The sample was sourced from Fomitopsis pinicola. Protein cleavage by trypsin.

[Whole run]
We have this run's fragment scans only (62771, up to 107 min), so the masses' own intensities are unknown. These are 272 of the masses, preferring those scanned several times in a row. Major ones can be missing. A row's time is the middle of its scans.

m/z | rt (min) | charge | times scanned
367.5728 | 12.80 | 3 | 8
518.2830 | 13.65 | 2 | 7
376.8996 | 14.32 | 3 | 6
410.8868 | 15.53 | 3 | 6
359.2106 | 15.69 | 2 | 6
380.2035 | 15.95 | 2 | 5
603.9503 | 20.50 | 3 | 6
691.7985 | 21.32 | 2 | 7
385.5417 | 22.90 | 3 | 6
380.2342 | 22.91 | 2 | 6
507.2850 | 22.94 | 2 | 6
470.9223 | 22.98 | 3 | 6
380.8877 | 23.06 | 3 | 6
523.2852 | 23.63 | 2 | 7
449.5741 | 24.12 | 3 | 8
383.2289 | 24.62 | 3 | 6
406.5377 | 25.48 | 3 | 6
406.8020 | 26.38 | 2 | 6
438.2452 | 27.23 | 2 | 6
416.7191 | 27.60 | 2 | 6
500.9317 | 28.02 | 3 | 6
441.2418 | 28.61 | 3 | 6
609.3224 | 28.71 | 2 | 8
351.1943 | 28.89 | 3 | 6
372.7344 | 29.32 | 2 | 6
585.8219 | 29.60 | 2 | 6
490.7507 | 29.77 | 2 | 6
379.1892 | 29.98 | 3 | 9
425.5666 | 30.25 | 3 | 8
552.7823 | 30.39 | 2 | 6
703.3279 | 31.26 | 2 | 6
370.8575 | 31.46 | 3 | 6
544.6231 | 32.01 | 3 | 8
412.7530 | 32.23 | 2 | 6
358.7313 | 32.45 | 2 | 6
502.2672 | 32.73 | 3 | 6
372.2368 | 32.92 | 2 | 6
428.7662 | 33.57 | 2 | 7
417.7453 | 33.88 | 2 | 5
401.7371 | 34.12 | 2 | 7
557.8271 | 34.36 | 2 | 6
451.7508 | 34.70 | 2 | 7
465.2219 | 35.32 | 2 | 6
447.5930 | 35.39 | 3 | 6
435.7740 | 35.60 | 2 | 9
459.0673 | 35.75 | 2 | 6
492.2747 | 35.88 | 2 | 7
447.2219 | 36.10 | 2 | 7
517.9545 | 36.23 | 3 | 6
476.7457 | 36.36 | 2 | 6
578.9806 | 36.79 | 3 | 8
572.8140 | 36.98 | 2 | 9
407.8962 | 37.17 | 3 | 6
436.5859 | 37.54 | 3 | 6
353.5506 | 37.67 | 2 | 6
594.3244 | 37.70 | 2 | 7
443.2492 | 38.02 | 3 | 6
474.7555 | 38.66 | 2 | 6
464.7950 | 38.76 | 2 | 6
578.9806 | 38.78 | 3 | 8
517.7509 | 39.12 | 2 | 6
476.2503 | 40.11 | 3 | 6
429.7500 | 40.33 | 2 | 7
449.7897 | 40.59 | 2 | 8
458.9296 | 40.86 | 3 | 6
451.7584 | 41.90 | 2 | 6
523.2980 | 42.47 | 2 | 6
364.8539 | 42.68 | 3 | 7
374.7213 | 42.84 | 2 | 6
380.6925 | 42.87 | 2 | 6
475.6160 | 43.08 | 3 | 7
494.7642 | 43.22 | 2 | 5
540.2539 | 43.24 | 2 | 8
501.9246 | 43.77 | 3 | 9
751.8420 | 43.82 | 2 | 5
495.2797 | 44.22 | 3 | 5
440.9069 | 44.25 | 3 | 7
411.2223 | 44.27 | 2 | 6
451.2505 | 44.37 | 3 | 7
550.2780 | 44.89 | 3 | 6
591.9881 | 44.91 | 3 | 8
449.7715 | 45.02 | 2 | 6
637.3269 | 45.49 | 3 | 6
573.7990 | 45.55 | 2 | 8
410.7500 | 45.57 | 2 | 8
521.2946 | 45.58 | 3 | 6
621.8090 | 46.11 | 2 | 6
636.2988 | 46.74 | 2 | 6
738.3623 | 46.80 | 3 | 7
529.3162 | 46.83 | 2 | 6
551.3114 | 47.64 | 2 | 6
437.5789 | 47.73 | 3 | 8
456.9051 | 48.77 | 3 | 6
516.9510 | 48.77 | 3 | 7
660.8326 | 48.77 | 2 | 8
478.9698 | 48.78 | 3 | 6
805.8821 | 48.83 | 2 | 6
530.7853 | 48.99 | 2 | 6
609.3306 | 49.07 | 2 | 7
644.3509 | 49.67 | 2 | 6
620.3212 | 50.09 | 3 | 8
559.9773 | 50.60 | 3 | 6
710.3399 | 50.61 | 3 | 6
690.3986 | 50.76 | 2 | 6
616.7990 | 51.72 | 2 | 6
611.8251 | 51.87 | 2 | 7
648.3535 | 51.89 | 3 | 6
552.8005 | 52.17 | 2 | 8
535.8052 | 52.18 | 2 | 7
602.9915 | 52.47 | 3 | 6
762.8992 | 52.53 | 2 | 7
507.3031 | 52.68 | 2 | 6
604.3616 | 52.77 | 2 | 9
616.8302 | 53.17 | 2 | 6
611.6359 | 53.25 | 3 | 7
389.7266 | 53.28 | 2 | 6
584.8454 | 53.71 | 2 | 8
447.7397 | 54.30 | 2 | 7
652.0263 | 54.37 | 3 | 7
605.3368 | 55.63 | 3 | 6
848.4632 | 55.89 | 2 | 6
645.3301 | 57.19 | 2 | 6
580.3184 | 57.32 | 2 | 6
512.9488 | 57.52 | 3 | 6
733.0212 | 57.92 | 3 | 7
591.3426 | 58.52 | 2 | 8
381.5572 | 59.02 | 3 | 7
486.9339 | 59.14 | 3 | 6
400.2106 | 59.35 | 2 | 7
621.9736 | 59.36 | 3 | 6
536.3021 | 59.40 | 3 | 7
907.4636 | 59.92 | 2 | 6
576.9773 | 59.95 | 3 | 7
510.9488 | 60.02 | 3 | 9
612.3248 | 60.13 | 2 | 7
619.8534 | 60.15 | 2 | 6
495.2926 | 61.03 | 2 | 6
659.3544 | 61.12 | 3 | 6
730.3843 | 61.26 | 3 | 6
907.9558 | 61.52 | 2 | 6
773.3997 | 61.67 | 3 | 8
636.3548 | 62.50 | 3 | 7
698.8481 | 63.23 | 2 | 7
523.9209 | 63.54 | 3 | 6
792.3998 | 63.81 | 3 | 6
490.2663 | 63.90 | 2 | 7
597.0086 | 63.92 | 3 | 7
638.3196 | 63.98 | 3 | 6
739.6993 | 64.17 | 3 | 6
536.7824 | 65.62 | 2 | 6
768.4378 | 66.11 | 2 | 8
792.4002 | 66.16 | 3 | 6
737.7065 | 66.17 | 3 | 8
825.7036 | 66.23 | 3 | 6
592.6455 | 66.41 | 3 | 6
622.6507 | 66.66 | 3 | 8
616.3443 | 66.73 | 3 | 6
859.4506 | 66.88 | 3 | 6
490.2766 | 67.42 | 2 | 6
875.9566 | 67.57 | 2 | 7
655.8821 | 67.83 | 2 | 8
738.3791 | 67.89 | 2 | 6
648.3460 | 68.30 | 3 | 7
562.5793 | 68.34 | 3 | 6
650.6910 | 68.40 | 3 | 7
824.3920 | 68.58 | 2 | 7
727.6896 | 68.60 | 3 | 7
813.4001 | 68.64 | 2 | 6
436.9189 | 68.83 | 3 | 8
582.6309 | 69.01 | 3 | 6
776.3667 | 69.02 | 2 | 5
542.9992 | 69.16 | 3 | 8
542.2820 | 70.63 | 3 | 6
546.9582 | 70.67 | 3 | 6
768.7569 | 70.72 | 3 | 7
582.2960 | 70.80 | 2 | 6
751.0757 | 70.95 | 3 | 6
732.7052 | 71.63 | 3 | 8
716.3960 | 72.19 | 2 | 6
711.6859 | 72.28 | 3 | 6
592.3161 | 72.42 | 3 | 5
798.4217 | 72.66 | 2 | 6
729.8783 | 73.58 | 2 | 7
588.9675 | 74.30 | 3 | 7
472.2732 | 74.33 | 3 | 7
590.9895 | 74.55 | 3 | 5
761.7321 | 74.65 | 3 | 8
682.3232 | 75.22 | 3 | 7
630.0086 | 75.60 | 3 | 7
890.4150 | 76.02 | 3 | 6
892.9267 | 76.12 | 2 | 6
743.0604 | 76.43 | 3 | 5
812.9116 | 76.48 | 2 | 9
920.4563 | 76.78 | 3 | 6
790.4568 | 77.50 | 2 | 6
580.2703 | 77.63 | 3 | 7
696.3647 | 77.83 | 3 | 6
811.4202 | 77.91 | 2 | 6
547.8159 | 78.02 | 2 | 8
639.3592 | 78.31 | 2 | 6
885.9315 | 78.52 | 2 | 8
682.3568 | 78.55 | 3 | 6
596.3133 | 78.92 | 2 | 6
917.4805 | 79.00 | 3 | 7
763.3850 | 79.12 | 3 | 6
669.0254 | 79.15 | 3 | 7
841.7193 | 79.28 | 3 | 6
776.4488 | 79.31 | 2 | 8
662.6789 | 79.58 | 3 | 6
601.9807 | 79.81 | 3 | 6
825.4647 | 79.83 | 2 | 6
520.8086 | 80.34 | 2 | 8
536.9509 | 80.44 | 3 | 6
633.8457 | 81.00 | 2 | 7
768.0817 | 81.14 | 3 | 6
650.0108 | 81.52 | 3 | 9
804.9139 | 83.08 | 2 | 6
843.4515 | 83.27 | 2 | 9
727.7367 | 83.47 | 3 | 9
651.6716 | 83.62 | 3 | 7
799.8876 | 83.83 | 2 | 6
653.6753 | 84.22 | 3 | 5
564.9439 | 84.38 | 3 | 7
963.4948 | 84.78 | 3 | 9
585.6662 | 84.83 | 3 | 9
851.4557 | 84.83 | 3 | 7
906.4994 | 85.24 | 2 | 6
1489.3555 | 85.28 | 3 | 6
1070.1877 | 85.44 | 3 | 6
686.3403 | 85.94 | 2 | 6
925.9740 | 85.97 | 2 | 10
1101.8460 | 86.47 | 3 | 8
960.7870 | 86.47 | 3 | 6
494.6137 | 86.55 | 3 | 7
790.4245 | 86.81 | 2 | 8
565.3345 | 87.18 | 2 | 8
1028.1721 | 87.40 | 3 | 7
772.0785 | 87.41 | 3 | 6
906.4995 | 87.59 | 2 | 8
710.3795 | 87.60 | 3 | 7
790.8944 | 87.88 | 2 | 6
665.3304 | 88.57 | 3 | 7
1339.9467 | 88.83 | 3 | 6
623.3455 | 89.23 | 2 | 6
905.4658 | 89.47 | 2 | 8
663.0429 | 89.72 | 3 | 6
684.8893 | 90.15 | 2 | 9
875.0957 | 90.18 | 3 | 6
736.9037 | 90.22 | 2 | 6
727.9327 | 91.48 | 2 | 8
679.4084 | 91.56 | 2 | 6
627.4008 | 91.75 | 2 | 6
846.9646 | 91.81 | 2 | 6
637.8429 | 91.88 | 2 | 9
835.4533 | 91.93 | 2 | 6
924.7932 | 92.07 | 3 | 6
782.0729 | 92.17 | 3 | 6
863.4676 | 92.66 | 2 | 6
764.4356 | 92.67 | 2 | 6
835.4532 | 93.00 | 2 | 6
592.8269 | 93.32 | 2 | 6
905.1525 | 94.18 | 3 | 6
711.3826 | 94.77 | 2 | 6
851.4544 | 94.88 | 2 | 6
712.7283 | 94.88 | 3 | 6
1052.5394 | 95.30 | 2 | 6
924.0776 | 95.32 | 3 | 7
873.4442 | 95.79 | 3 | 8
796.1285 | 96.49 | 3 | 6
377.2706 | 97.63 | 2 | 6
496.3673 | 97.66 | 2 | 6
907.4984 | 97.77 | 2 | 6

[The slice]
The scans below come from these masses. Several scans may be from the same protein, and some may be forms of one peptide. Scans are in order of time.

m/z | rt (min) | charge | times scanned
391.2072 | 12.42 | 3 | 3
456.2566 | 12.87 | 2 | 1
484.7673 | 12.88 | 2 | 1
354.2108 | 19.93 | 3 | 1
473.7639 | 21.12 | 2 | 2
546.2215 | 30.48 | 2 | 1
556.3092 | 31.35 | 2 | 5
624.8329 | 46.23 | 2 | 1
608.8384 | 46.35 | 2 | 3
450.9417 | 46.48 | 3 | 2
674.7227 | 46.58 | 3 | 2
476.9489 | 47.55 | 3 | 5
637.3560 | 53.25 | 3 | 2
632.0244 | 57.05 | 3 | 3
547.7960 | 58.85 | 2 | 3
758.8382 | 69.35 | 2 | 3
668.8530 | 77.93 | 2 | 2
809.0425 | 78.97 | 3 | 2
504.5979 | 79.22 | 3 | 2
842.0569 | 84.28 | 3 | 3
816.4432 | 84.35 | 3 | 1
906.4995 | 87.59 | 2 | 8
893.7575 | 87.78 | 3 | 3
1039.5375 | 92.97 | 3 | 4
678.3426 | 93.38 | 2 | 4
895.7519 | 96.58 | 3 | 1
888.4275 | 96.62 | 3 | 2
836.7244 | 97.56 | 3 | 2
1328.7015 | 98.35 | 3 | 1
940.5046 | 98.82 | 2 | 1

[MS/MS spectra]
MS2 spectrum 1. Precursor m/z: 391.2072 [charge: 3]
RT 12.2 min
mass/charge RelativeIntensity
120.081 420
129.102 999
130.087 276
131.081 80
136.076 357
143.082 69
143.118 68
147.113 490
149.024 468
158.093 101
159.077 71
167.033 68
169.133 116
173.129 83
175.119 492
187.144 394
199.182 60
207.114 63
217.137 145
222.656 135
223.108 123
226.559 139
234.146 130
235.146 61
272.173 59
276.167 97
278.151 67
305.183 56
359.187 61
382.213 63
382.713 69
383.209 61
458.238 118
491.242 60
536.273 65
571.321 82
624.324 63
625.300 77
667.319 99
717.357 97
Marked peaks: 147.11 y1 +K; 458.24 y4 +SSH; 571.32 y5 +L; 129.10 y1-H2O; 130.09 y1-NH3; 187.14 a2
Best candidate: TLNNGTLSSHK
P(correct): 0.90
Protein: Pyruvate kinase (FOMPIDRAFT_87594, S8EID1, Fomitopsis schrenkii)

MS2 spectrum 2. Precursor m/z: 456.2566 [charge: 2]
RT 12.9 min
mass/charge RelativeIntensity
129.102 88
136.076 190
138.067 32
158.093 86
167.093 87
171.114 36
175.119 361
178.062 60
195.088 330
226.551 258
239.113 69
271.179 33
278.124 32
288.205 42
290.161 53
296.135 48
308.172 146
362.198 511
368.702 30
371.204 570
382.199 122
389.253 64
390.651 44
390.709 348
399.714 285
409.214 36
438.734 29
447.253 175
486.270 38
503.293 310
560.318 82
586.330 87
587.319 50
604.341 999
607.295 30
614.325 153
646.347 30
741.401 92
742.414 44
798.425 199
Marked peaks: 175.12 y1 +R; 288.21 y2 +L; 389.25 y3 +T; 503.29 y4 +N; 604.34 y5 +T; 741.40 y6 +H; 371.20 y6++; 798.43 y7 +G; 399.71 y7++; 171.11 b2 +LG; 308.17 b3 +H; 158.09 y1-NH3; 271.18 y2-NH3; 486.27 y4-NH3; 586.33 y5-H2O; 587.32 y5-NH3; 362.20 y6-H2O++; 390.71 y7-H2O++; 290.16 b3-H2O; 447.25 prec-H2O++; 167.09 int. GH-CO; 195.09 int. GH; 239.11 int. HT; 278.12 int. GHT-H2O; 296.14 int. GHT
Best candidate: LGHTNTLR
P(correct): 0.99
Protein: Pyruvate kinase (FOMPIDRAFT_87594, S8EID1, Fomitopsis schrenkii)

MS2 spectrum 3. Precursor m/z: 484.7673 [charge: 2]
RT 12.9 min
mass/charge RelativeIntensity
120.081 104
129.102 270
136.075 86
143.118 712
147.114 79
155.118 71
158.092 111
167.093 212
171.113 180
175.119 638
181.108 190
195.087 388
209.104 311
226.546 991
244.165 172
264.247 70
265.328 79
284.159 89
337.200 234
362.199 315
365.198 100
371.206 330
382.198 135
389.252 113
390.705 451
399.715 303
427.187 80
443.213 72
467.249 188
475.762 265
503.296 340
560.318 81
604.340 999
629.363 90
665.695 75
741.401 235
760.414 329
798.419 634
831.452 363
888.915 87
Against scan 2, this peptide measures about 57.02 Da heavier. The peaks in common include scan 2's y1, y3, y4, y5, y6, y6++, y7 and y7++. Moved by the same mass: that scan's b3 to 365.20 (b4 here).
Marked peaks: 175.12 y1 +R; 389.25 y3 +TL; 503.30 y4 +N; 604.34 y5 +T; 741.40 y6 +H; 371.21 y6++; 798.42 y7 +G; 399.72 y7++; 171.11 b2 +GL; 365.20 b4 +GH; 158.09 y1-NH3; 362.20 y6-H2O++; 390.71 y7-H2O++; 143.12 a2; 337.20 a4; 475.76 prec-H2O++; 167.09 int. GH-CO; 195.09 int. GH
Best candidate: GLGHTNTLR
P(correct): 0.99
Protein: Pyruvate kinase (FOMPIDRAFT_87594, S8EID1, Fomitopsis schrenkii)

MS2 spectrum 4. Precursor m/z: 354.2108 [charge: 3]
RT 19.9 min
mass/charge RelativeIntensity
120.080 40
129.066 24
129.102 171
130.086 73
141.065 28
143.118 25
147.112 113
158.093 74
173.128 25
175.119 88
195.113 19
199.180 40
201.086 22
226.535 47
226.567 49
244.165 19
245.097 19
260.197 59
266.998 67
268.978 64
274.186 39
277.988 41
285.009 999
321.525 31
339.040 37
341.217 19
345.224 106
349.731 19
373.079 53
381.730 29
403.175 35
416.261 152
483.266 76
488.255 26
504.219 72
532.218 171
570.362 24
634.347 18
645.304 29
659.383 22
Marked peaks: 147.11 y1 +K; 260.20 y2 +I; 244.17 y4++ +NL; 381.73 y6++ +KM[+15.9949]; 129.10 y1-H2O; 130.09 y1-NH3; 570.36 y5-CH4SO; 349.73 y6-CH4SO++; 158.09 a2
Best candidate: NALKM[+15.9949]NLIK
P(correct): 0.90
Protein: Pyruvate kinase (FOMPIDRAFT_87594, S8EID1, Fomitopsis schrenkii)
Apparently also in the isolation window: MRDEIAAVR, 3+, precursor 354.19. Ions: 175.12 y1; 274.19 y2; 345.22 y3; 403.18 b3; 416.26 y4; 532.22 b4; 645.30 b5

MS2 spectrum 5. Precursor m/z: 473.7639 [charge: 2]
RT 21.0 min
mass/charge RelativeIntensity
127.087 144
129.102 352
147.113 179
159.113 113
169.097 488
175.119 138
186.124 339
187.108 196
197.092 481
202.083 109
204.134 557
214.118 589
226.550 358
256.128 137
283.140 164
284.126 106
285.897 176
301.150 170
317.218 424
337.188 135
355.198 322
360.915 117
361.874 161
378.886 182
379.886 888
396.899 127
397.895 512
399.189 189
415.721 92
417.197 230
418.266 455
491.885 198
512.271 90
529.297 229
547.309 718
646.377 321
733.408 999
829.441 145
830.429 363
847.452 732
Marked peaks: 147.11 y1 +K; 204.13 y2 +G; 317.22 y3 +L; 418.27 y4 +T; 547.31 y5 +E; 646.38 y6 +V; 733.41 y7 +S; 847.45 y8 +N; 214.12 b2 +VN; 301.15 b3 +S; 129.10 y1-H2O; 187.11 y2-NH3; 529.30 y5-H2O; 829.44 y8-H2O; 830.43 y8-NH3; 197.09 b2-NH3; 283.14 b3-H2O; 284.13 b3-NH3; 186.12 a2; 202.08 int. NS; 417.20 int. SVET
Best candidate: VNSVETLGK
P(correct): 0.99
Protein: Pyruvate kinase (FOMPIDRAFT_87594, S8EID1, Fomitopsis schrenkii)

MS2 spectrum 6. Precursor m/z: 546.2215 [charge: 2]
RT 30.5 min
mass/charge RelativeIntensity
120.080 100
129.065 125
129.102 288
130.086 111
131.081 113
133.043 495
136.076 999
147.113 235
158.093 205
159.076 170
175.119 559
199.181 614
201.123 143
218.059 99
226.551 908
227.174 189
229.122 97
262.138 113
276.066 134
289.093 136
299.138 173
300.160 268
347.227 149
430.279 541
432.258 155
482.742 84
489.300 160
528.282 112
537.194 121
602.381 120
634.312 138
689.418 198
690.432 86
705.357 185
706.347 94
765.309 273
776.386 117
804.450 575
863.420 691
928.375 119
Marked peaks: 147.11 y1 +K; 262.14 y2 +D; 537.19 y4 +C[+57.0215]D; 765.31 y6 +DI; 928.38 y7 +Y; 129.10 y1-H2O; 130.09 y1-NH3; 299.14 a2; 133.04 immonium C(cam); 136.08 immonium Y
Best candidate: YYDIC[+57.0215]DDK
P(correct): 0.98
Protein: Pyruvate kinase (FOMPIDRAFT_87594, S8EID1, Fomitopsis schrenkii)
Apparently also in the isolation window: LLSAASDGSIR, 2+, precursor 545.30. Ions: 175.12 y1; 227.17 b2; 432.26 y4; 634.31 y6; 776.39 y8; 863.42 y9

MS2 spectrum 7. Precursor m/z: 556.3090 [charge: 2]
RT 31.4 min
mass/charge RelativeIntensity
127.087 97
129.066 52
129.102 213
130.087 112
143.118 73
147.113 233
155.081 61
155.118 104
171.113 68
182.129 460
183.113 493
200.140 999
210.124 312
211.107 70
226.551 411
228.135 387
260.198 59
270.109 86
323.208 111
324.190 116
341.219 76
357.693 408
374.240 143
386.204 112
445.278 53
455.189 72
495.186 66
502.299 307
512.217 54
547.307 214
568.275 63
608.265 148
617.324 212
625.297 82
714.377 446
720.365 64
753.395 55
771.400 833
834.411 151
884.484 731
Marked peaks: 147.11 y1 +K; 260.20 y2 +I; 374.24 y3 +N; 445.28 y4 +A; 502.30 y5 +G; 617.32 y6 +D; 714.38 y7 +P; 357.69 y7++; 771.40 y8 +G; 386.20 y8++; 884.48 y9 +L; 228.14 b2 +QV; 341.22 b3 +L; 129.10 y1-H2O; 130.09 y1-NH3; 753.40 y8-H2O; 210.12 b2-H2O; 211.11 b2-NH3; 323.21 b3-H2O; 324.19 b3-NH3; 720.37 b8-H2O; 834.41 b9-H2O; 200.14 a2; 547.31 prec-H2O++; 127.09 int. GP-CO; 129.07 int. GA; 143.12 int. LG-CO; 155.08 int. GP; 171.11 int. LG; 270.11 int. GPD; 455.19 int. PDGAN; 568.28 int. PDGANI
Best candidate: QVLGPDGANIK
P(correct): 0.99
Protein: Pyruvate kinase (FOMPIDRAFT_87594, S8EID1, Fomitopsis schrenkii)

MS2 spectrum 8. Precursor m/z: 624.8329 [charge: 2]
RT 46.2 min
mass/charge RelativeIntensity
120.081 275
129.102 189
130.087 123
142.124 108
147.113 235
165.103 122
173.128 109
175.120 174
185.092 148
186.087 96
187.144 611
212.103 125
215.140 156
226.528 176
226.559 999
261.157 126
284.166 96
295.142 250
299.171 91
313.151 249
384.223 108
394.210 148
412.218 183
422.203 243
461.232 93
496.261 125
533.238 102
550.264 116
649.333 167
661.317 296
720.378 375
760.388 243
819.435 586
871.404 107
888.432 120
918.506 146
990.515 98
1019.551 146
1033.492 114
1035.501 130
Marked peaks: 147.11 y1 +K; 422.20 y3 +GW[+31.9898]; 550.26 y4 +Q; 649.33 y5 +V; 720.38 y6 +A; 819.44 y7 +V; 918.51 y8 +V; 1019.55 y9 +T; 129.10 y1-H2O; 130.09 y1-NH3; 533.24 y4-NH3; 212.10 b3-H2O; 313.15 b4-H2O; 412.22 b5-H2O; 299.17 int. AVQ
Best candidate: AGTTVVAVQGW[+31.9898]K
P(correct): 0.90
Protein: Pyruvate kinase (FOMPIDRAFT_87594, S8EID1, Fomitopsis schrenkii)

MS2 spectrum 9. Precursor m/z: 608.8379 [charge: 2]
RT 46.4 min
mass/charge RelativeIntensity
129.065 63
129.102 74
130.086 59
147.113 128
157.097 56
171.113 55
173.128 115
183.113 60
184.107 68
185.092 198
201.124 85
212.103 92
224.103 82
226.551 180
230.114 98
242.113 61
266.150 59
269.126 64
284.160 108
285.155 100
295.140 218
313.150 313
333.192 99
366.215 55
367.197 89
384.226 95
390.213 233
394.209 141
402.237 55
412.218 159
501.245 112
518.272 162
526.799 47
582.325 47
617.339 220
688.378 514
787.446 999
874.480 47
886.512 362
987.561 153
Compared with scan 8, the neutral mass is about 31.99 Da lighter. The peaks in common include scan 8's y1. Moved by the same mass: that scan's y3 to 390.21, y4 to 518.27, y5 to 617.34, y6 to 688.38, y7 to 787.45.
Marked peaks: 147.11 y1 +K; 333.19 y2 +W; 390.21 y3 +G; 518.27 y4 +Q; 617.34 y5 +V; 688.38 y6 +A; 787.45 y7 +V; 886.51 y8 +V; 987.56 y9 +T; 129.07 b2 +AG; 230.11 b3 +T; 129.10 y1-H2O; 130.09 y1-NH3; 501.25 y4-NH3; 212.10 b3-H2O; 313.15 b4-H2O; 412.22 b5-H2O; 582.33 b7-H2O; 171.11 int. VA; 173.13 int. TV-CO; 183.11 int. TV-H2O; 201.12 int. TV; 285.16 int. VQG
Best candidate: AGTTVVAVQGWK
P(correct): 0.99
Protein: Pyruvate kinase (FOMPIDRAFT_87594, S8EID1, Fomitopsis schrenkii)

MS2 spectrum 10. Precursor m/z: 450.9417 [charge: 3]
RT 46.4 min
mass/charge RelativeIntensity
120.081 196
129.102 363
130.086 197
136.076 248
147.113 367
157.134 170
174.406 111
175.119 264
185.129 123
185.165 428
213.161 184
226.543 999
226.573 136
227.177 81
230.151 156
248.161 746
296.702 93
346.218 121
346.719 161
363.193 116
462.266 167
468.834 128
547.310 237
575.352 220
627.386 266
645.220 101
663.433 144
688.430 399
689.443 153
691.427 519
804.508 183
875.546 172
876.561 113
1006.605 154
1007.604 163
Marked peaks: 147.11 y1 +K; 248.16 y2 +T; 363.19 y3 +D; 547.31 y5 +AL; 627.39 y12++; 691.43 b7; 346.22 b7++; 804.51 b8 +I; 875.55 b9 +A; 129.10 y1-H2O; 130.09 y1-NH3; 230.15 y2-H2O; 663.43 a7
Best candidate: PGIRPVAIALDTK
P(correct): 0.99
Protein: Pyruvate kinase (FOMPIDRAFT_87594, S8EID1, Fomitopsis schrenkii)

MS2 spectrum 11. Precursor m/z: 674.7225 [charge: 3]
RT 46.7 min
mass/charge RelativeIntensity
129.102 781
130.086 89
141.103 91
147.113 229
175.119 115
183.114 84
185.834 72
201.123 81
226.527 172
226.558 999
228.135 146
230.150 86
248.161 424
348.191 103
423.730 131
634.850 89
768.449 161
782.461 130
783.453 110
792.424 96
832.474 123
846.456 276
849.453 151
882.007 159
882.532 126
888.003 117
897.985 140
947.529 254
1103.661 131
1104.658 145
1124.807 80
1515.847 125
Marked peaks: 147.11 y1 +K; 248.16 y2 +T; 768.45 y15++; 832.47 y16++ +Q; 882.01 y17++ +V; 947.53 y18++ +M; 888.00 b17++; 129.10 y1-H2O; 130.09 y1-NH3; 230.15 y2-H2O
Best candidate: KMVQANPGIRPVAIALDTK
P(correct): 0.90
Protein: Pyruvate kinase (FOMPIDRAFT_87594, S8EID1, Fomitopsis schrenkii)

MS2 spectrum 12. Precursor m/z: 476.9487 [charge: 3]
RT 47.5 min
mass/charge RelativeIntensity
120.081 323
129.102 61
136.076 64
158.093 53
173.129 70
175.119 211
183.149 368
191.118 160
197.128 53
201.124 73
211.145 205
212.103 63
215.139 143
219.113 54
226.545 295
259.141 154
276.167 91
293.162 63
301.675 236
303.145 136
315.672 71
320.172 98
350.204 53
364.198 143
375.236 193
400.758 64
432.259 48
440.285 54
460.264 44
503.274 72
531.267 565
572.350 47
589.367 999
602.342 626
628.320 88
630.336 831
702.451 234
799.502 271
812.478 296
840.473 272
Marked peaks: 175.12 y1 +R; 276.17 y2 +T; 375.24 y3 +V; 589.37 y5 +IT; 702.45 y6 +I; 799.50 y7 +P; 320.17 b2 +YR; 531.27 b4 +PN; 630.34 b5 +V; 315.67 b5++; 364.20 b6++ +P; 840.47 b7 +I; 158.09 y1-NH3; 259.14 y2-NH3; 303.15 b2-NH3; 503.27 a4; 602.34 a5; 812.48 a7; 173.13 int. TV-CO; 183.15 int. PI-CO; 197.13 int. VP; 201.12 int. TV; 211.15 int. PI; 212.10 int. PN; 215.14 int. IT; 136.08 immonium Y
Best candidate: YRPNVPIITVTR
P(correct): 0.99
Protein: Pyruvate kinase (FOMPIDRAFT_87594, S8EID1, Fomitopsis schrenkii)

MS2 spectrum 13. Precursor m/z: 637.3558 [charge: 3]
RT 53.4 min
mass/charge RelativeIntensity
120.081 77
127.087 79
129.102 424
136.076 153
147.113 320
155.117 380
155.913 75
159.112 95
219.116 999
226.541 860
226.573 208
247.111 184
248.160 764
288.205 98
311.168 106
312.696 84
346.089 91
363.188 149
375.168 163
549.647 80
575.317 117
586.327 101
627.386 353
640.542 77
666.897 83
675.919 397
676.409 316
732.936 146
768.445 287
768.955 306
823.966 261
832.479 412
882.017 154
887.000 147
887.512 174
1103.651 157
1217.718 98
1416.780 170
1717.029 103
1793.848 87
Against scan 11, this peptide measures about 112.10 Da lighter. The peaks in common include that scan's y1, y2, y15++, y16++ and y17++.
Marked peaks: 147.11 y1 +K; 248.16 y2 +T; 363.19 y3 +D; 627.39 y12++; 675.92 y13++ +P; 732.94 y14++ +N; 768.45 y15++ +A; 832.48 y16++ +Q; 882.02 y17++ +V; 247.11 b2 +M[+15.9949]V; 375.17 b3 +Q; 129.10 y1-H2O; 666.90 y13-H2O++; 823.97 y16-NH3++; 1416.78 b14-H2O; 219.12 a2
Best candidate: M[+15.9949]VQANPGIRPVAIALDTK
P(correct): 0.99
Protein: Pyruvate kinase (FOMPIDRAFT_87594, S8EID1, Fomitopsis schrenkii)

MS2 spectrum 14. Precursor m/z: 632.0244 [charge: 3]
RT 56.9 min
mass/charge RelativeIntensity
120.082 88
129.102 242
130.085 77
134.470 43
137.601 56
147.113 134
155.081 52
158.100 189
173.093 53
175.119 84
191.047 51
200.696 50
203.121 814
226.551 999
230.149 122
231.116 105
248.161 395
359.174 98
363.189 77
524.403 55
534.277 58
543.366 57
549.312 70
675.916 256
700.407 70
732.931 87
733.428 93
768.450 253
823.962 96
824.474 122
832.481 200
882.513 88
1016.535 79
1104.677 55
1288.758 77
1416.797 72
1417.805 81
Relative to scan 13, the neutral mass is about 15.99 Da lighter. Recurring here: scan 13's y1, y2, y3, y13++, y14++, y15++ and y16++. Shifted by that mass: that scan's b2 to 231.12, b3 to 359.17.
Marked peaks: 147.11 y1 +K; 248.16 y2 +T; 363.19 y3 +D; 675.92 y13++; 732.93 y14++ +N; 768.45 y15++ +A; 832.48 y16++ +Q; 231.12 b2 +MV; 359.17 b3 +Q; 823.96 b16++; 129.10 y1-H2O; 130.09 y1-NH3; 230.15 y2-H2O; 173.09 y3-H2O++; 203.12 a2; 155.08 int. PG; 733.43 y14++ 13C
Best candidate: MVQANPGIRPVAIALDTK
P(correct): 0.90
Protein: Pyruvate kinase (FOMPIDRAFT_87594, S8EID1, Fomitopsis schrenkii)

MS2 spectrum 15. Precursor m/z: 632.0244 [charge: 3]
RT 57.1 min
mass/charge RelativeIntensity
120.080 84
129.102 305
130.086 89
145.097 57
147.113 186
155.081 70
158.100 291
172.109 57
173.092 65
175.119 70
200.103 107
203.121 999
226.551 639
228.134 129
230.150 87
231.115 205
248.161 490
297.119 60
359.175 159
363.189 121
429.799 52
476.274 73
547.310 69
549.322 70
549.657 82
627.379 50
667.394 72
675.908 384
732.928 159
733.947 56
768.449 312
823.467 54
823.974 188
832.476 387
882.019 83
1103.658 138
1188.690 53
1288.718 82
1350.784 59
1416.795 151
The same precursor as scan 14 and at about the same time. The peaks in common include that scan's b3, y1, y2, y3, y13++, y14++, y15++ and y16++.
Marked peaks: 147.11 y1 +K; 248.16 y2 +T; 363.19 y3 +D; 476.27 y4 +L; 547.31 y5 +A; 627.38 y12++; 1350.78 y13 +P; 675.91 y13++; 732.93 y14++ +N; 768.45 y15++ +A; 832.48 y16++ +Q; 882.02 y17++ +V; 231.12 b2 +MV; 359.18 b3 +Q; 129.10 y1-H2O; 130.09 y1-NH3; 230.15 y2-H2O; 173.09 y3-H2O++; 667.39 y13-NH3++; 823.47 y16-H2O++; 823.97 y16-NH3++; 203.12 a2; 155.08 int. PG; 172.11 int. QA-CO; 200.10 int. QA; 228.13 int. VQ
Best candidate: MVQANPGIRPVAIALDTK
P(correct): 0.99
Protein: Pyruvate kinase (FOMPIDRAFT_87594, S8EID1, Fomitopsis schrenkii)

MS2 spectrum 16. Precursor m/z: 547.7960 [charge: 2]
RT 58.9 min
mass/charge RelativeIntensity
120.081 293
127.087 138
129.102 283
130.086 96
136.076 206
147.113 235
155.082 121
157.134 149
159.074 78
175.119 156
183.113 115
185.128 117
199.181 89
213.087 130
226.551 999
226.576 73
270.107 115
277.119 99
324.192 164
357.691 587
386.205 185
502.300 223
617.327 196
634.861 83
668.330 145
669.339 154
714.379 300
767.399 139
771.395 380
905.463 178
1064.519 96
Compared with scan 7, this peptide measures about 17.03 Da lighter. Recurring here: scan 7's y1, y5, y6, y7, y7++, y8 and y8++. Shifted by that mass: scan 7's b3 to 324.19.
Marked peaks: 147.11 y1 +K; 502.30 y5; 617.33 y6 +D; 714.38 y7 +P; 357.69 y7++; 771.40 y8 +G; 386.21 y8++; 324.19 b3 +[-17.0265]-QVL; 129.10 y1-H2O; 130.09 y1-NH3; 183.11 a2; 270.11 int. GPD
Best candidate: [-17.0265]-QVLGPDGANIK
P(correct): 0.99
Protein: Pyruvate kinase (FOMPIDRAFT_87594, S8EID1, Fomitopsis schrenkii)

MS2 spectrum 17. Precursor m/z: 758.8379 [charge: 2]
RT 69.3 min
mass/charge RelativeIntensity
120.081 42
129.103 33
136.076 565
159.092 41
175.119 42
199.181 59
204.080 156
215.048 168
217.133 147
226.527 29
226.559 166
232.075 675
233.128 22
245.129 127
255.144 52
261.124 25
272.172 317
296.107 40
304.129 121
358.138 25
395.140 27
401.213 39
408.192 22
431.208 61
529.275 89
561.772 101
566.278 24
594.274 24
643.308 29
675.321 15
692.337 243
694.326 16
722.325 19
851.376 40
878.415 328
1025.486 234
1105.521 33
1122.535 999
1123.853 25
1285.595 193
Marked peaks: 175.12 y1 +R; 272.17 y2 +P; 401.21 y3 +E; 529.28 y4 +Q; 692.34 y5 +Y; 878.42 y6 +W; 1025.49 y7 +F; 1122.54 y8 +P; 561.77 y8++; 1285.60 y9 +Y; 643.31 y9++; 232.08 b2 +AC[+57.0215]; 395.14 b3 +Y; 255.14 y2-NH3; 1105.52 y8-NH3; 204.08 a2; 217.13 int. PF-CO; 233.13 int. YP-CO; 245.13 int. PF; 261.12 int. YP; 408.19 int. YPF; 431.21 int. PFW; 594.27 int. YPFW; 851.38 int. PFWYQE; 120.08 immonium F; 136.08 immonium Y; 159.09 immonium W
Best candidate: AC[+57.0215]YPFWYQEPR
P(correct): 0.99
Protein: Pyruvate kinase (FOMPIDRAFT_87594, S8EID1, Fomitopsis schrenkii)

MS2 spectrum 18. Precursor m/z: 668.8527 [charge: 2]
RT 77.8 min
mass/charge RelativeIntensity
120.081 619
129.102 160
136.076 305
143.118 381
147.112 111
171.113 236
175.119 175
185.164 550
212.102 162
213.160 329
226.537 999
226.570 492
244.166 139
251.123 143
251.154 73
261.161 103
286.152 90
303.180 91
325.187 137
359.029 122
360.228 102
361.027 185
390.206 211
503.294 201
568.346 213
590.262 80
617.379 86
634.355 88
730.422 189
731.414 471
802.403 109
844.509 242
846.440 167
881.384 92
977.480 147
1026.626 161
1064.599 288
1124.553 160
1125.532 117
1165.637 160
Marked peaks: 147.11 y1 +K; 244.17 y2 +P; 568.35 y5 +PNL; 731.41 y6 +Y; 846.44 y7 +D; 977.48 y8 +M; 1124.55 y9 +F; 213.16 b2 +VL; 360.23 b3 +F; 129.10 y1-H2O; 185.16 a2; 325.19 int. PNL; 120.08 immonium F; 136.08 immonium Y
Best candidate: VLFMDYPNLPK
P(correct): 0.99
Protein: Pyruvate kinase (FOMPIDRAFT_87594, S8EID1, Fomitopsis schrenkii)

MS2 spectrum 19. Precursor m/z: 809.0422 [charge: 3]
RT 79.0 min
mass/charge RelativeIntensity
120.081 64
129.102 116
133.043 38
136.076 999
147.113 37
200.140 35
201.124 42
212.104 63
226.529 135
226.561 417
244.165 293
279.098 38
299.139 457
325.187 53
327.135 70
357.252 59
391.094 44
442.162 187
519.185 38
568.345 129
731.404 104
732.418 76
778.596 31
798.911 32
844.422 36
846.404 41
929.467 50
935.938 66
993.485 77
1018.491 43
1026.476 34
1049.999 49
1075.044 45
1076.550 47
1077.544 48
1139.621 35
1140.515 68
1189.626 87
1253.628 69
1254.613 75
Against scan 18, the neutral mass is about 1088.41 Da heavier. The peaks in common include that scan's y1, y2, y5 and y6.
Marked peaks: 147.11 y1 +K; 244.17 y2 +P; 357.25 y3 +L; 568.35 y5 +PN; 731.40 y6 +Y; 993.49 y8 +M[+15.9949]D; 1253.63 y10 +LF; 935.94 y15++; 1050.00 y17++ +DI; 327.14 b2 +YY; 442.16 b3 +D; 129.10 y1-H2O; 1076.55 y9-CH4SO; 1189.63 y10-CH4SO; 299.14 a2; 212.10 int. PN; 279.10 int. YD; 325.19 int. PNL; 391.09 int. C[+57.0215]DD; 519.19 int. C[+57.0215]DDK; 120.08 immonium F; 133.04 immonium C(cam); 136.08 immonium Y; 1077.54 y9-CH4SO 13C
Best candidate: YYDIC[+57.0215]DDKVLFM[+15.9949]DYPNLPK
P(correct): 0.99
Protein: Pyruvate kinase (FOMPIDRAFT_87594, S8EID1, Fomitopsis schrenkii)

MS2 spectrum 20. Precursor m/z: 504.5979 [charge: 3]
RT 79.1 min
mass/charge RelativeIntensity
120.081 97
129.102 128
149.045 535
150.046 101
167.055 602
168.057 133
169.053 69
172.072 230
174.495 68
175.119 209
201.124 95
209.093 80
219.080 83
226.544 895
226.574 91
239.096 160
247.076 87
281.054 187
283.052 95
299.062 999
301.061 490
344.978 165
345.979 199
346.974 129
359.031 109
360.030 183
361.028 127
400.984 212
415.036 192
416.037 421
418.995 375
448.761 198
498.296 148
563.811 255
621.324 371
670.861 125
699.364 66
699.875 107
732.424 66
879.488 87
Marked peaks: 175.12 y1 +R; 448.76 y7++; 498.30 y8++ +V; 563.81 y9++ +M; 621.32 y10++ +D; 670.86 y11++ +V; 699.36 y12++ +G; 172.07 b2 +NG; 732.42 y6-NH3; 879.49 y7-NH3; 120.08 immonium F
Best candidate: NGVDMVFASFIRR
P(correct): 0.99
Protein: Pyruvate kinase (FOMPIDRAFT_87594, S8EID1, Fomitopsis schrenkii)

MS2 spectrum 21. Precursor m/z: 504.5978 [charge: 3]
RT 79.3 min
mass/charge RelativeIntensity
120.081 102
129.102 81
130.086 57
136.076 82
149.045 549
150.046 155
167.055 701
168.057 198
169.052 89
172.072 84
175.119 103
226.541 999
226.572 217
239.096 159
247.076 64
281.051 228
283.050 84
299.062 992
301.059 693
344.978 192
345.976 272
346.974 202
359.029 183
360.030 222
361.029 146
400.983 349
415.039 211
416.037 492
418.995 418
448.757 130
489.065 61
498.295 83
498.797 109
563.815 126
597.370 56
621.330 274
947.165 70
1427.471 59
Same precursor as scan 20 and at about the same time. The peaks in common include that scan's b2, y1, y7++, y8++, y9++ and y10++.
Marked peaks: 175.12 y1 +R; 448.76 y7++; 498.30 y8++ +V; 563.82 y9++ +M; 621.33 y10++ +D; 172.07 b2 +NG; 120.08 immonium F
Best candidate: NGVDMVFASFIRR
P(correct): 0.90
Protein: Pyruvate kinase (FOMPIDRAFT_87594, S8EID1, Fomitopsis schrenkii)

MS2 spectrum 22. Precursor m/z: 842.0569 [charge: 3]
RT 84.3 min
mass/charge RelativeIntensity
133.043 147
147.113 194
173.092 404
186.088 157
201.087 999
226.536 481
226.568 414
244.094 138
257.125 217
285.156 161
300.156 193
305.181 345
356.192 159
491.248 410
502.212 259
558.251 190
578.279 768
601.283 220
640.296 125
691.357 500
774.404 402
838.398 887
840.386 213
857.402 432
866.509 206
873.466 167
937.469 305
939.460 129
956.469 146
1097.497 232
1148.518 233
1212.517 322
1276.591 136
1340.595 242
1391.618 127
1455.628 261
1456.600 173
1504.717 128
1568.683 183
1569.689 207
Marked peaks: 147.11 y1 +K; 305.18 y3 +SA; 491.25 y5 +GE; 578.28 y6 +S; 691.36 y7 +L; 838.40 y8 +M[+15.9949]; 937.47 y9 +V; 1097.50 y10 +C[+57.0215]; 1212.52 y11 +D; 1340.60 y13 +GA; 1568.68 y15 +LD; 201.09 b2 +AE; 300.16 b3 +V; 502.21 b5 +SD; 601.28 b6 +V; 857.40 b9 +ANA; 956.47 b10 +V; 774.40 y8-CH4SO; 873.47 y9-CH4SO; 1148.52 y11-CH4SO; 1276.59 y13-CH4SO; 1391.62 y14-CH4SO; 1569.69 b16-H2O; 173.09 a2; 186.09 int. AN; 244.09 int. DGA; 257.13 int. ANA; 285.16 int. VAN; 356.19 int. VANA; 133.04 immonium C(cam)
Best candidate: AEVSDVANAVLDGADC[+57.0215]VM[+15.9949]LSGESAK
P(correct): 0.99
Protein: Pyruvate kinase (FOMPIDRAFT_87594, S8EID1, Fomitopsis schrenkii)

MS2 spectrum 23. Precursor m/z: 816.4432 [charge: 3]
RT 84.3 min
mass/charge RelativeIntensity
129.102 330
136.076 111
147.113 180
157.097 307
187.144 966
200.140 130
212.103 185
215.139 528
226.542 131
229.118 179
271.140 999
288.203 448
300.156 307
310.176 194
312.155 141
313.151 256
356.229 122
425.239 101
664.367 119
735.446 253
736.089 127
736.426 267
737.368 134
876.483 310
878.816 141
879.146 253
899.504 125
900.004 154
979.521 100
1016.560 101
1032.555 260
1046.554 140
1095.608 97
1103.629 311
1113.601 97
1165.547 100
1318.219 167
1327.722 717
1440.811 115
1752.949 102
Marked peaks: 288.20 y2 +LR; 1046.55 y9; 1327.72 y12 +PAL; 664.37 y12++; 1440.81 y13 +L; 876.48 y16++ +PVD; 1032.56 y19++ +PNT; 157.10 b2 +GV; 271.14 b3 +N; 129.10 a2; 300.16 int. DIA; 312.16 int. PVD; 313.15 int. PNT; 425.24 int. PVDL
Best candidate: GVNLPNTPVDLPALSEKDIADLR
P(correct): 0.90
Protein: Pyruvate kinase (FOMPIDRAFT_87594, S8EID1, Fomitopsis schrenkii)

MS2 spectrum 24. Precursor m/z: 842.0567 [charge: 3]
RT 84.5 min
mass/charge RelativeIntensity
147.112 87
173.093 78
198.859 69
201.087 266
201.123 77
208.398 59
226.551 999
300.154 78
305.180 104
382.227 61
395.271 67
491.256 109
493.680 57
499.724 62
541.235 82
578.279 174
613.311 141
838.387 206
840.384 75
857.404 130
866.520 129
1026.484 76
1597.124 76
Same precursor as scan 22 and at about the same time. Shared peaks include scan 22's b2, b3, b9, y1, y3, y6 and y8.
Marked peaks: 147.11 y1 +K; 305.18 y3 +SA; 578.28 y6 +SGE; 838.39 y8 +M[+15.9949]L; 201.09 b2 +AE; 300.15 b3 +V; 857.40 b9; 201.12 y2-NH3; 840.38 b9-NH3; 173.09 a2
Best candidate: AEVSDVANAVLDGADC[+57.0215]VM[+15.9949]LSGESAK
P(correct): 0.90
Protein: Pyruvate kinase (FOMPIDRAFT_87594, S8EID1, Fomitopsis schrenkii)

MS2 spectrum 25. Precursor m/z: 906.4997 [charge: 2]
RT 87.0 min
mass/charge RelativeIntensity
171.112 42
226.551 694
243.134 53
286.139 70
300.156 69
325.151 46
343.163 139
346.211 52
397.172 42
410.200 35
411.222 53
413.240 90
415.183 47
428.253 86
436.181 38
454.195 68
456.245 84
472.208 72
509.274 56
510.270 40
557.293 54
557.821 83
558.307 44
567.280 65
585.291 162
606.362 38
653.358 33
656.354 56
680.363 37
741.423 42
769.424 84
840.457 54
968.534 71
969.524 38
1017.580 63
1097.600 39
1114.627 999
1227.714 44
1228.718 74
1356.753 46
Marked peaks: 346.21 y3 +AQK; 606.36 y5 +FL; 1017.58 y9; 1114.63 y10 +P; 557.82 y10++; 1227.71 y11 +I; 1356.75 y12 +E; 286.14 b3 +GDL; 343.16 b4 +G; 456.25 b5 +I; 585.29 b6 +E; 1097.60 y10-NH3; 325.15 b4-H2O; 567.28 b6-H2O; 680.36 b7-H2O; 428.25 a5; 557.29 a6; 171.11 int. LG; 243.13 int. IE; 300.16 int. GIE; 413.24 int. LGIE; 509.27 int. PPSQV
Best candidate: GDLGIEIPPSQVFLAQK
P(correct): 0.99
Protein: Pyruvate kinase (FOMPIDRAFT_87594, S8EID1, Fomitopsis schrenkii)

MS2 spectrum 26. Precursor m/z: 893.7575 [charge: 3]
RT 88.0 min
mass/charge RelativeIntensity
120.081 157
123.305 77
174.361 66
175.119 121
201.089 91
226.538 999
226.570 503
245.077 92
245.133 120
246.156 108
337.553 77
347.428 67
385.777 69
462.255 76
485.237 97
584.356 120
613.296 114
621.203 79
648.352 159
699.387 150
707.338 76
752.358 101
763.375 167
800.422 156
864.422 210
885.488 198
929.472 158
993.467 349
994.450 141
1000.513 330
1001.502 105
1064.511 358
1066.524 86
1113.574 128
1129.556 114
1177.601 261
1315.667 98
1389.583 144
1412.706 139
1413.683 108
Marked peaks: 175.12 y1 +R; 246.16 y2 +A; 648.35 y6; 763.38 y7 +D; 864.42 y8 +T; 993.47 y9 +E; 1064.51 y10 +A; 1177.60 y11 +L; 485.24 b4; 613.30 b5 +Q; 1389.58 b12; 800.42 y8-CH4SO; 929.47 y9-CH4SO; 752.36 b7-NH3; 120.08 immonium F
Best candidate: IENQQGVDNFDEILAETDGVM[+15.9949]VAR
P(correct): 0.90
Protein: Pyruvate kinase (FOMPIDRAFT_87594, S8EID1, Fomitopsis schrenkii)

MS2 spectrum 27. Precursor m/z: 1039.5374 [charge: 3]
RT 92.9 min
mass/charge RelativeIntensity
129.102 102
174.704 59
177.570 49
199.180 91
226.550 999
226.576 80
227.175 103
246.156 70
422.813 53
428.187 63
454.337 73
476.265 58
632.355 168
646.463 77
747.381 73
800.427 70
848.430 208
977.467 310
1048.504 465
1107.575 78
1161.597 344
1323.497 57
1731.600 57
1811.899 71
Marked peaks: 246.16 y2 +AR; 476.27 y4 +MV; 632.36 y6 +GV; 747.38 y7 +D; 848.43 y8 +T; 977.47 y9 +E; 1048.50 y10 +A; 1161.60 y11 +L; 227.18 b2 +II; 454.34 b4 +VK; 199.18 a2; 428.19 int. NQQG
Best candidate: IIVKIENQQGVDNFDEILAETDGVMVAR
P(correct): 0.90
Protein: Pyruvate kinase (FOMPIDRAFT_87594, S8EID1, Fomitopsis schrenkii)

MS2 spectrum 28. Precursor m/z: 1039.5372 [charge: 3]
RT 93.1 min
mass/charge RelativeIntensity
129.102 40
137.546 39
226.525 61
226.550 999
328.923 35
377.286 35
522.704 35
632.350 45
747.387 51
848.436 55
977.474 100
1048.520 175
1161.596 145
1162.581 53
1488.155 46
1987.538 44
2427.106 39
Same precursor as scan 27 and at about the same time. The peaks in common include that scan's y6, y7, y8, y9, y10 and y11.
Marked peaks: 632.35 y6; 747.39 y7 +D; 848.44 y8 +T; 977.47 y9 +E; 1048.52 y10 +A; 1161.60 y11 +L
Best candidate: IIVKIENQQGVDNFDEILAETDGVMVAR
P(correct): 0.60
Protein: Pyruvate kinase (FOMPIDRAFT_87594, S8EID1, Fomitopsis schrenkii), if the peptide is right

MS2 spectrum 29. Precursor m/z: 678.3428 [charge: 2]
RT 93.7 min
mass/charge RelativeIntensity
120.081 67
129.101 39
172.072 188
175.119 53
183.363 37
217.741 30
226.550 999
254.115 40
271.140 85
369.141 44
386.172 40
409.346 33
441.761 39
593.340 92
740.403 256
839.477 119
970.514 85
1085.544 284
Marked peaks: 175.12 y1 +R; 593.34 y5; 740.40 y6 +F; 839.48 y7 +V; 970.51 y8 +M; 1085.54 y9 +D; 172.07 b2 +NG; 271.14 b3 +V; 254.12 b3-NH3; 369.14 b4-NH3; 120.08 immonium F
Best candidate: NGVDMVFASFIR
P(correct): 0.99
Protein: Pyruvate kinase (FOMPIDRAFT_87594, S8EID1, Fomitopsis schrenkii)

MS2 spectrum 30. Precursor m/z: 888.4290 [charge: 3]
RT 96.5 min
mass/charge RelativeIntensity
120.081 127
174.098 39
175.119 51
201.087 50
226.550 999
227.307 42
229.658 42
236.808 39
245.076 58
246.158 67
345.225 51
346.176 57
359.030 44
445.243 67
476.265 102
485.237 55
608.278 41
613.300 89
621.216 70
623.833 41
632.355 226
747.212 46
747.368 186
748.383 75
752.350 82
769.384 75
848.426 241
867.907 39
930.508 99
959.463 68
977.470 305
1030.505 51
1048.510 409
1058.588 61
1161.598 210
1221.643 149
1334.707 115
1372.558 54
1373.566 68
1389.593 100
Compared with scan 26, the neutral mass is about 15.99 Da lighter. Recurring here: scan 26's b4, b5, b12, y1 and y2. Moved by the same mass: that scan's y6 to 632.36, y8 to 848.43, y9 to 977.47, y10 to 1048.51, y11 to 1161.60.
Marked peaks: 175.12 y1 +R; 246.16 y2 +A; 345.23 y3 +V; 476.27 y4 +M; 632.36 y6 +GV; 848.43 y8 +TD; 977.47 y9 +E; 1048.51 y10 +A; 1161.60 y11 +L; 485.24 b4; 613.30 b5 +Q; 769.38 b7 +GV; 1389.59 b12; 959.46 y9-H2O; 1030.51 y10-H2O; 1372.56 b12-NH3; 201.09 int. AE; 245.08 int. DE; 120.08 immonium F; 1373.57 b12-NH3 13C
Best candidate: IENQQGVDNFDEILAETDGVMVAR
P(correct): 0.99
Protein: Pyruvate kinase (FOMPIDRAFT_87594, S8EID1, Fomitopsis schrenkii)

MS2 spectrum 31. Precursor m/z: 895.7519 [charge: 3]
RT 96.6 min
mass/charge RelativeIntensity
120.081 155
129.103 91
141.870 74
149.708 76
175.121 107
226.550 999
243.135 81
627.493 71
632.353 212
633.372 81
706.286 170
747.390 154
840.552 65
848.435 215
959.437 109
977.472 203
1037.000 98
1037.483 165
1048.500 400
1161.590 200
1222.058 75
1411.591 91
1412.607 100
Marked peaks: 175.12 y1 +R; 632.35 y6; 747.39 y7 +D; 848.44 y8 +T; 977.47 y9 +E; 1048.50 y10 +A; 1161.59 y11 +L; 1037.00 y19++; 1222.06 y22++ +NQQ; 243.14 b2 +IE; 1411.59 b12; 120.08 immonium F
Best candidate: IENQQGVDNFDEILAETDGVMVAR with a sodium ion in place of a proton (+21.982 Da) (unlocalised)
P(correct): 0.40
Protein: Pyruvate kinase (FOMPIDRAFT_87594, S8EID1, Fomitopsis schrenkii), if the peptide is right

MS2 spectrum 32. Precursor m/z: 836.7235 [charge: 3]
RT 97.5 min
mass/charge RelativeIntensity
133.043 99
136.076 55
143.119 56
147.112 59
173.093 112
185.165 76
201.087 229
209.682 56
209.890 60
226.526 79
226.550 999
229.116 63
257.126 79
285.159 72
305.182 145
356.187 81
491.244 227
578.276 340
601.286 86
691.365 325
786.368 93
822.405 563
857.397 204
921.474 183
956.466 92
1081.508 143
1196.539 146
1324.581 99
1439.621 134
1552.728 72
Compared with scan 24, the neutral mass is about 16.00 Da lighter. The peaks in common include scan 24's b2, b9, y1, y3 and y6. Shifted by that mass: scan 24's y8 to 822.41.
Marked peaks: 147.11 y1 +K; 305.18 y3 +SA; 491.24 y5 +GE; 578.28 y6 +S; 691.37 y7 +L; 822.41 y8 +M; 921.47 y9 +V; 1081.51 y10 +C[+57.0215]; 1196.54 y11 +D; 1324.58 y13 +GA; 1439.62 y14 +D; 1552.73 y15 +L; 201.09 b2 +AE; 601.29 b6; 786.37 b8 +AN; 857.40 b9 +A; 956.47 b10 +V; 173.09 a2; 257.13 int. ANA; 285.16 int. VAN; 133.04 immonium C(cam)
Best candidate: AEVSDVANAVLDGADC[+57.0215]VMLSGESAK
P(correct): 0.99
Protein: Pyruvate kinase (FOMPIDRAFT_87594, S8EID1, Fomitopsis schrenkii)

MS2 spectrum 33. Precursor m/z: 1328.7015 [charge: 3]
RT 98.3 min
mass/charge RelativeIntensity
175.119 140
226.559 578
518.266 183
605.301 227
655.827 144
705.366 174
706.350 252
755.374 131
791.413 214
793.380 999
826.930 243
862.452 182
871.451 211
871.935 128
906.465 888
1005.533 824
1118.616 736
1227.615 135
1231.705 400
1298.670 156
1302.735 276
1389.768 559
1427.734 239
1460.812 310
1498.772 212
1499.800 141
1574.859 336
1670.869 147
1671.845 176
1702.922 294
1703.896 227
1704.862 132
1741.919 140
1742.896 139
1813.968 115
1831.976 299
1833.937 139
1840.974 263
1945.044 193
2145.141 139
Marked peaks: 175.12 y1 +R; 518.27 y5; 605.30 y6 +S; 706.35 y7 +T; 793.38 y8 +S; 906.47 y9 +L; 1005.53 y10 +V; 1118.62 y11 +I; 1231.71 y12 +I; 1302.74 y13 +A; 1389.77 y14 +S; 1460.81 y15 +A; 1574.86 y16 +N; 1702.92 y17 +Q; 1831.98 y18 +E; 1945.04 y19 +L; 1227.62 b11; 1427.73 b13 +TV; 1498.77 b14 +A; 1670.87 b16 +TA; 1741.92 b17 +A; 871.45 b17++; 1840.97 b18 +V; 1813.97 y18-H2O; 655.83 b12-H2O++; 705.37 b13-H2O++; 791.41 b15-H2O++; 826.93 b16-H2O++; 862.45 b17-H2O++
Best candidate: LTTPRPTETTETVATAAVGAALEQNASAIIVLSTSGNTAR
P(correct): 0.99
Protein: Pyruvate kinase (FOMPIDRAFT_87594, S8EID1, Fomitopsis schrenkii)

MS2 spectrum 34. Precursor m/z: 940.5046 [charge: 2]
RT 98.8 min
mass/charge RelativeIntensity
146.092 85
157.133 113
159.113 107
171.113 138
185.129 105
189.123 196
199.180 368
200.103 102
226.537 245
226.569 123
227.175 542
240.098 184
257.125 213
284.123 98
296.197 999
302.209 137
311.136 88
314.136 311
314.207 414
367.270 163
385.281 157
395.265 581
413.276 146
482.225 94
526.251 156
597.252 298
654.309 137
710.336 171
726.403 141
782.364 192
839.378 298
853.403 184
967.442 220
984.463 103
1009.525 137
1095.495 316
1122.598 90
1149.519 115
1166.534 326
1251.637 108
Marked peaks: 189.12 y2 +GL; 302.21 y3 +L; 227.18 b2 +IL; 314.21 b3 +S; 413.28 b4 +V; 726.40 b7 +PTD; 1009.53 b10 +PAD; 1122.60 b11 +L; 1251.64 b12 +E; 171.11 y2-H2O; 296.20 b3-H2O; 395.27 b4-H2O; 199.18 a2; 385.28 a4; 157.13 int. AL-CO; 185.13 int. AL; 200.10 int. QA; 257.13 int. QQ; 284.12 int. DPA; 314.14 int. PTD; 482.23 int. PTDPA; 526.25 int. PADLE; 597.25 int. PTDPAD; 654.31 int. PADLEQ
Best candidate: ILSVPTDPADLEQQALGL
P(correct): 0.99
Protein: Pyruvate kinase (FOMPIDRAFT_87594, S8EID1, Fomitopsis schrenkii)

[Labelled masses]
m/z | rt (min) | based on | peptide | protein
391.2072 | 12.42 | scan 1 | TLNNGTLSSHK | Pyruvate kinase (S8EID1)
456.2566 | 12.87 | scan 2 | LGHTNTLR | Pyruvate kinase (S8EID1)
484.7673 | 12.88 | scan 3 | GLGHTNTLR | Pyruvate kinase (S8EID1)
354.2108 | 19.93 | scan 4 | NALKM[+15.9949]NLIK | Pyruvate kinase (S8EID1)
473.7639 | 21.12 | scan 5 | VNSVETLGK | Pyruvate kinase (S8EID1)
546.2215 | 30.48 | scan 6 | YYDIC[+57.0215]DDK | Pyruvate kinase (S8EID1)
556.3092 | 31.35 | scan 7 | QVLGPDGANIK | Pyruvate kinase (S8EID1)
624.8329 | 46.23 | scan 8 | AGTTVVAVQGW[+31.9898]K | Pyruvate kinase (S8EID1)
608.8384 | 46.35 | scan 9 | AGTTVVAVQGWK | Pyruvate kinase (S8EID1)
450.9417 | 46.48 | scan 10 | PGIRPVAIALDTK | Pyruvate kinase (S8EID1)
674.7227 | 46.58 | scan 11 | KMVQANPGIRPVAIALDTK | Pyruvate kinase (S8EID1)
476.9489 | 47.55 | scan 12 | YRPNVPIITVTR | Pyruvate kinase (S8EID1)
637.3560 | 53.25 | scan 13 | M[+15.9949]VQANPGIRPVAIALDTK | Pyruvate kinase (S8EID1)
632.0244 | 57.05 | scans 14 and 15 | MVQANPGIRPVAIALDTK | Pyruvate kinase (S8EID1)
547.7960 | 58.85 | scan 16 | [-17.0265]-QVLGPDGANIK | Pyruvate kinase (S8EID1)
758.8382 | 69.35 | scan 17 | AC[+57.0215]YPFWYQEPR | Pyruvate kinase (S8EID1)
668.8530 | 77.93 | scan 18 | VLFMDYPNLPK | Pyruvate kinase (S8EID1)
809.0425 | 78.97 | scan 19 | YYDIC[+57.0215]DDKVLFM[+15.9949]DYPNLPK | Pyruvate kinase (S8EID1)
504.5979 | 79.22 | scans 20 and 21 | NGVDMVFASFIRR | Pyruvate kinase (S8EID1)
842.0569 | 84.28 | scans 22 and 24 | AEVSDVANAVLDGADC[+57.0215]VM[+15.9949]LSGESAK | Pyruvate kinase (S8EID1)
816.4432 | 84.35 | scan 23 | GVNLPNTPVDLPALSEKDIADLR | Pyruvate kinase (S8EID1)
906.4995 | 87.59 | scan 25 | GDLGIEIPPSQVFLAQK | Pyruvate kinase (S8EID1)
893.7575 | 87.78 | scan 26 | IENQQGVDNFDEILAETDGVM[+15.9949]VAR | Pyruvate kinase (S8EID1)
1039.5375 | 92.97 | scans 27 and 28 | IIVKIENQQGVDNFDEILAETDGVMVAR | Pyruvate kinase (S8EID1)
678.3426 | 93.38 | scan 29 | NGVDMVFASFIR | Pyruvate kinase (S8EID1)
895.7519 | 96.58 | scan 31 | IENQQGVDNFDEILAETDGVMVAR with a sodium ion in place of a proton (+21.982 Da) (unlocalised) (only a guess) | Pyruvate kinase (S8EID1), if the peptide is right
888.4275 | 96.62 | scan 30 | IENQQGVDNFDEILAETDGVMVAR | Pyruvate kinase (S8EID1)
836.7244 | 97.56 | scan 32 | AEVSDVANAVLDGADC[+57.0215]VMLSGESAK | Pyruvate kinase (S8EID1)
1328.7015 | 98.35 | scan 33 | LTTPRPTETTETVATAAVGAALEQNASAIIVLSTSGNTAR | Pyruvate kinase (S8EID1)
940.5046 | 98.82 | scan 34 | ILSVPTDPADLEQQALGL | Pyruvate kinase (S8EID1)

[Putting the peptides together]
- Scans 1, 2, 3, 4, 5, 6, 7, 8, 9, 10, 11, 12, 13, 14, 15, 16, 17, 18, 19, 20, 21, 22, 23, 24, 25, 26, 27, 29, 30, 32, 33 and 34: 24 peptides of Pyruvate kinase (FOMPIDRAFT_87594, S8EID1, Fomitopsis schrenkii). These scans cover residues 55-63, 93-111, 142-160, 191-224, 229-241, 250-305, 337-361, 394-433, 438-449, 462-472, 493-513 and 515-541 of its 541 residues. Scans 28 and 31 may belong here too.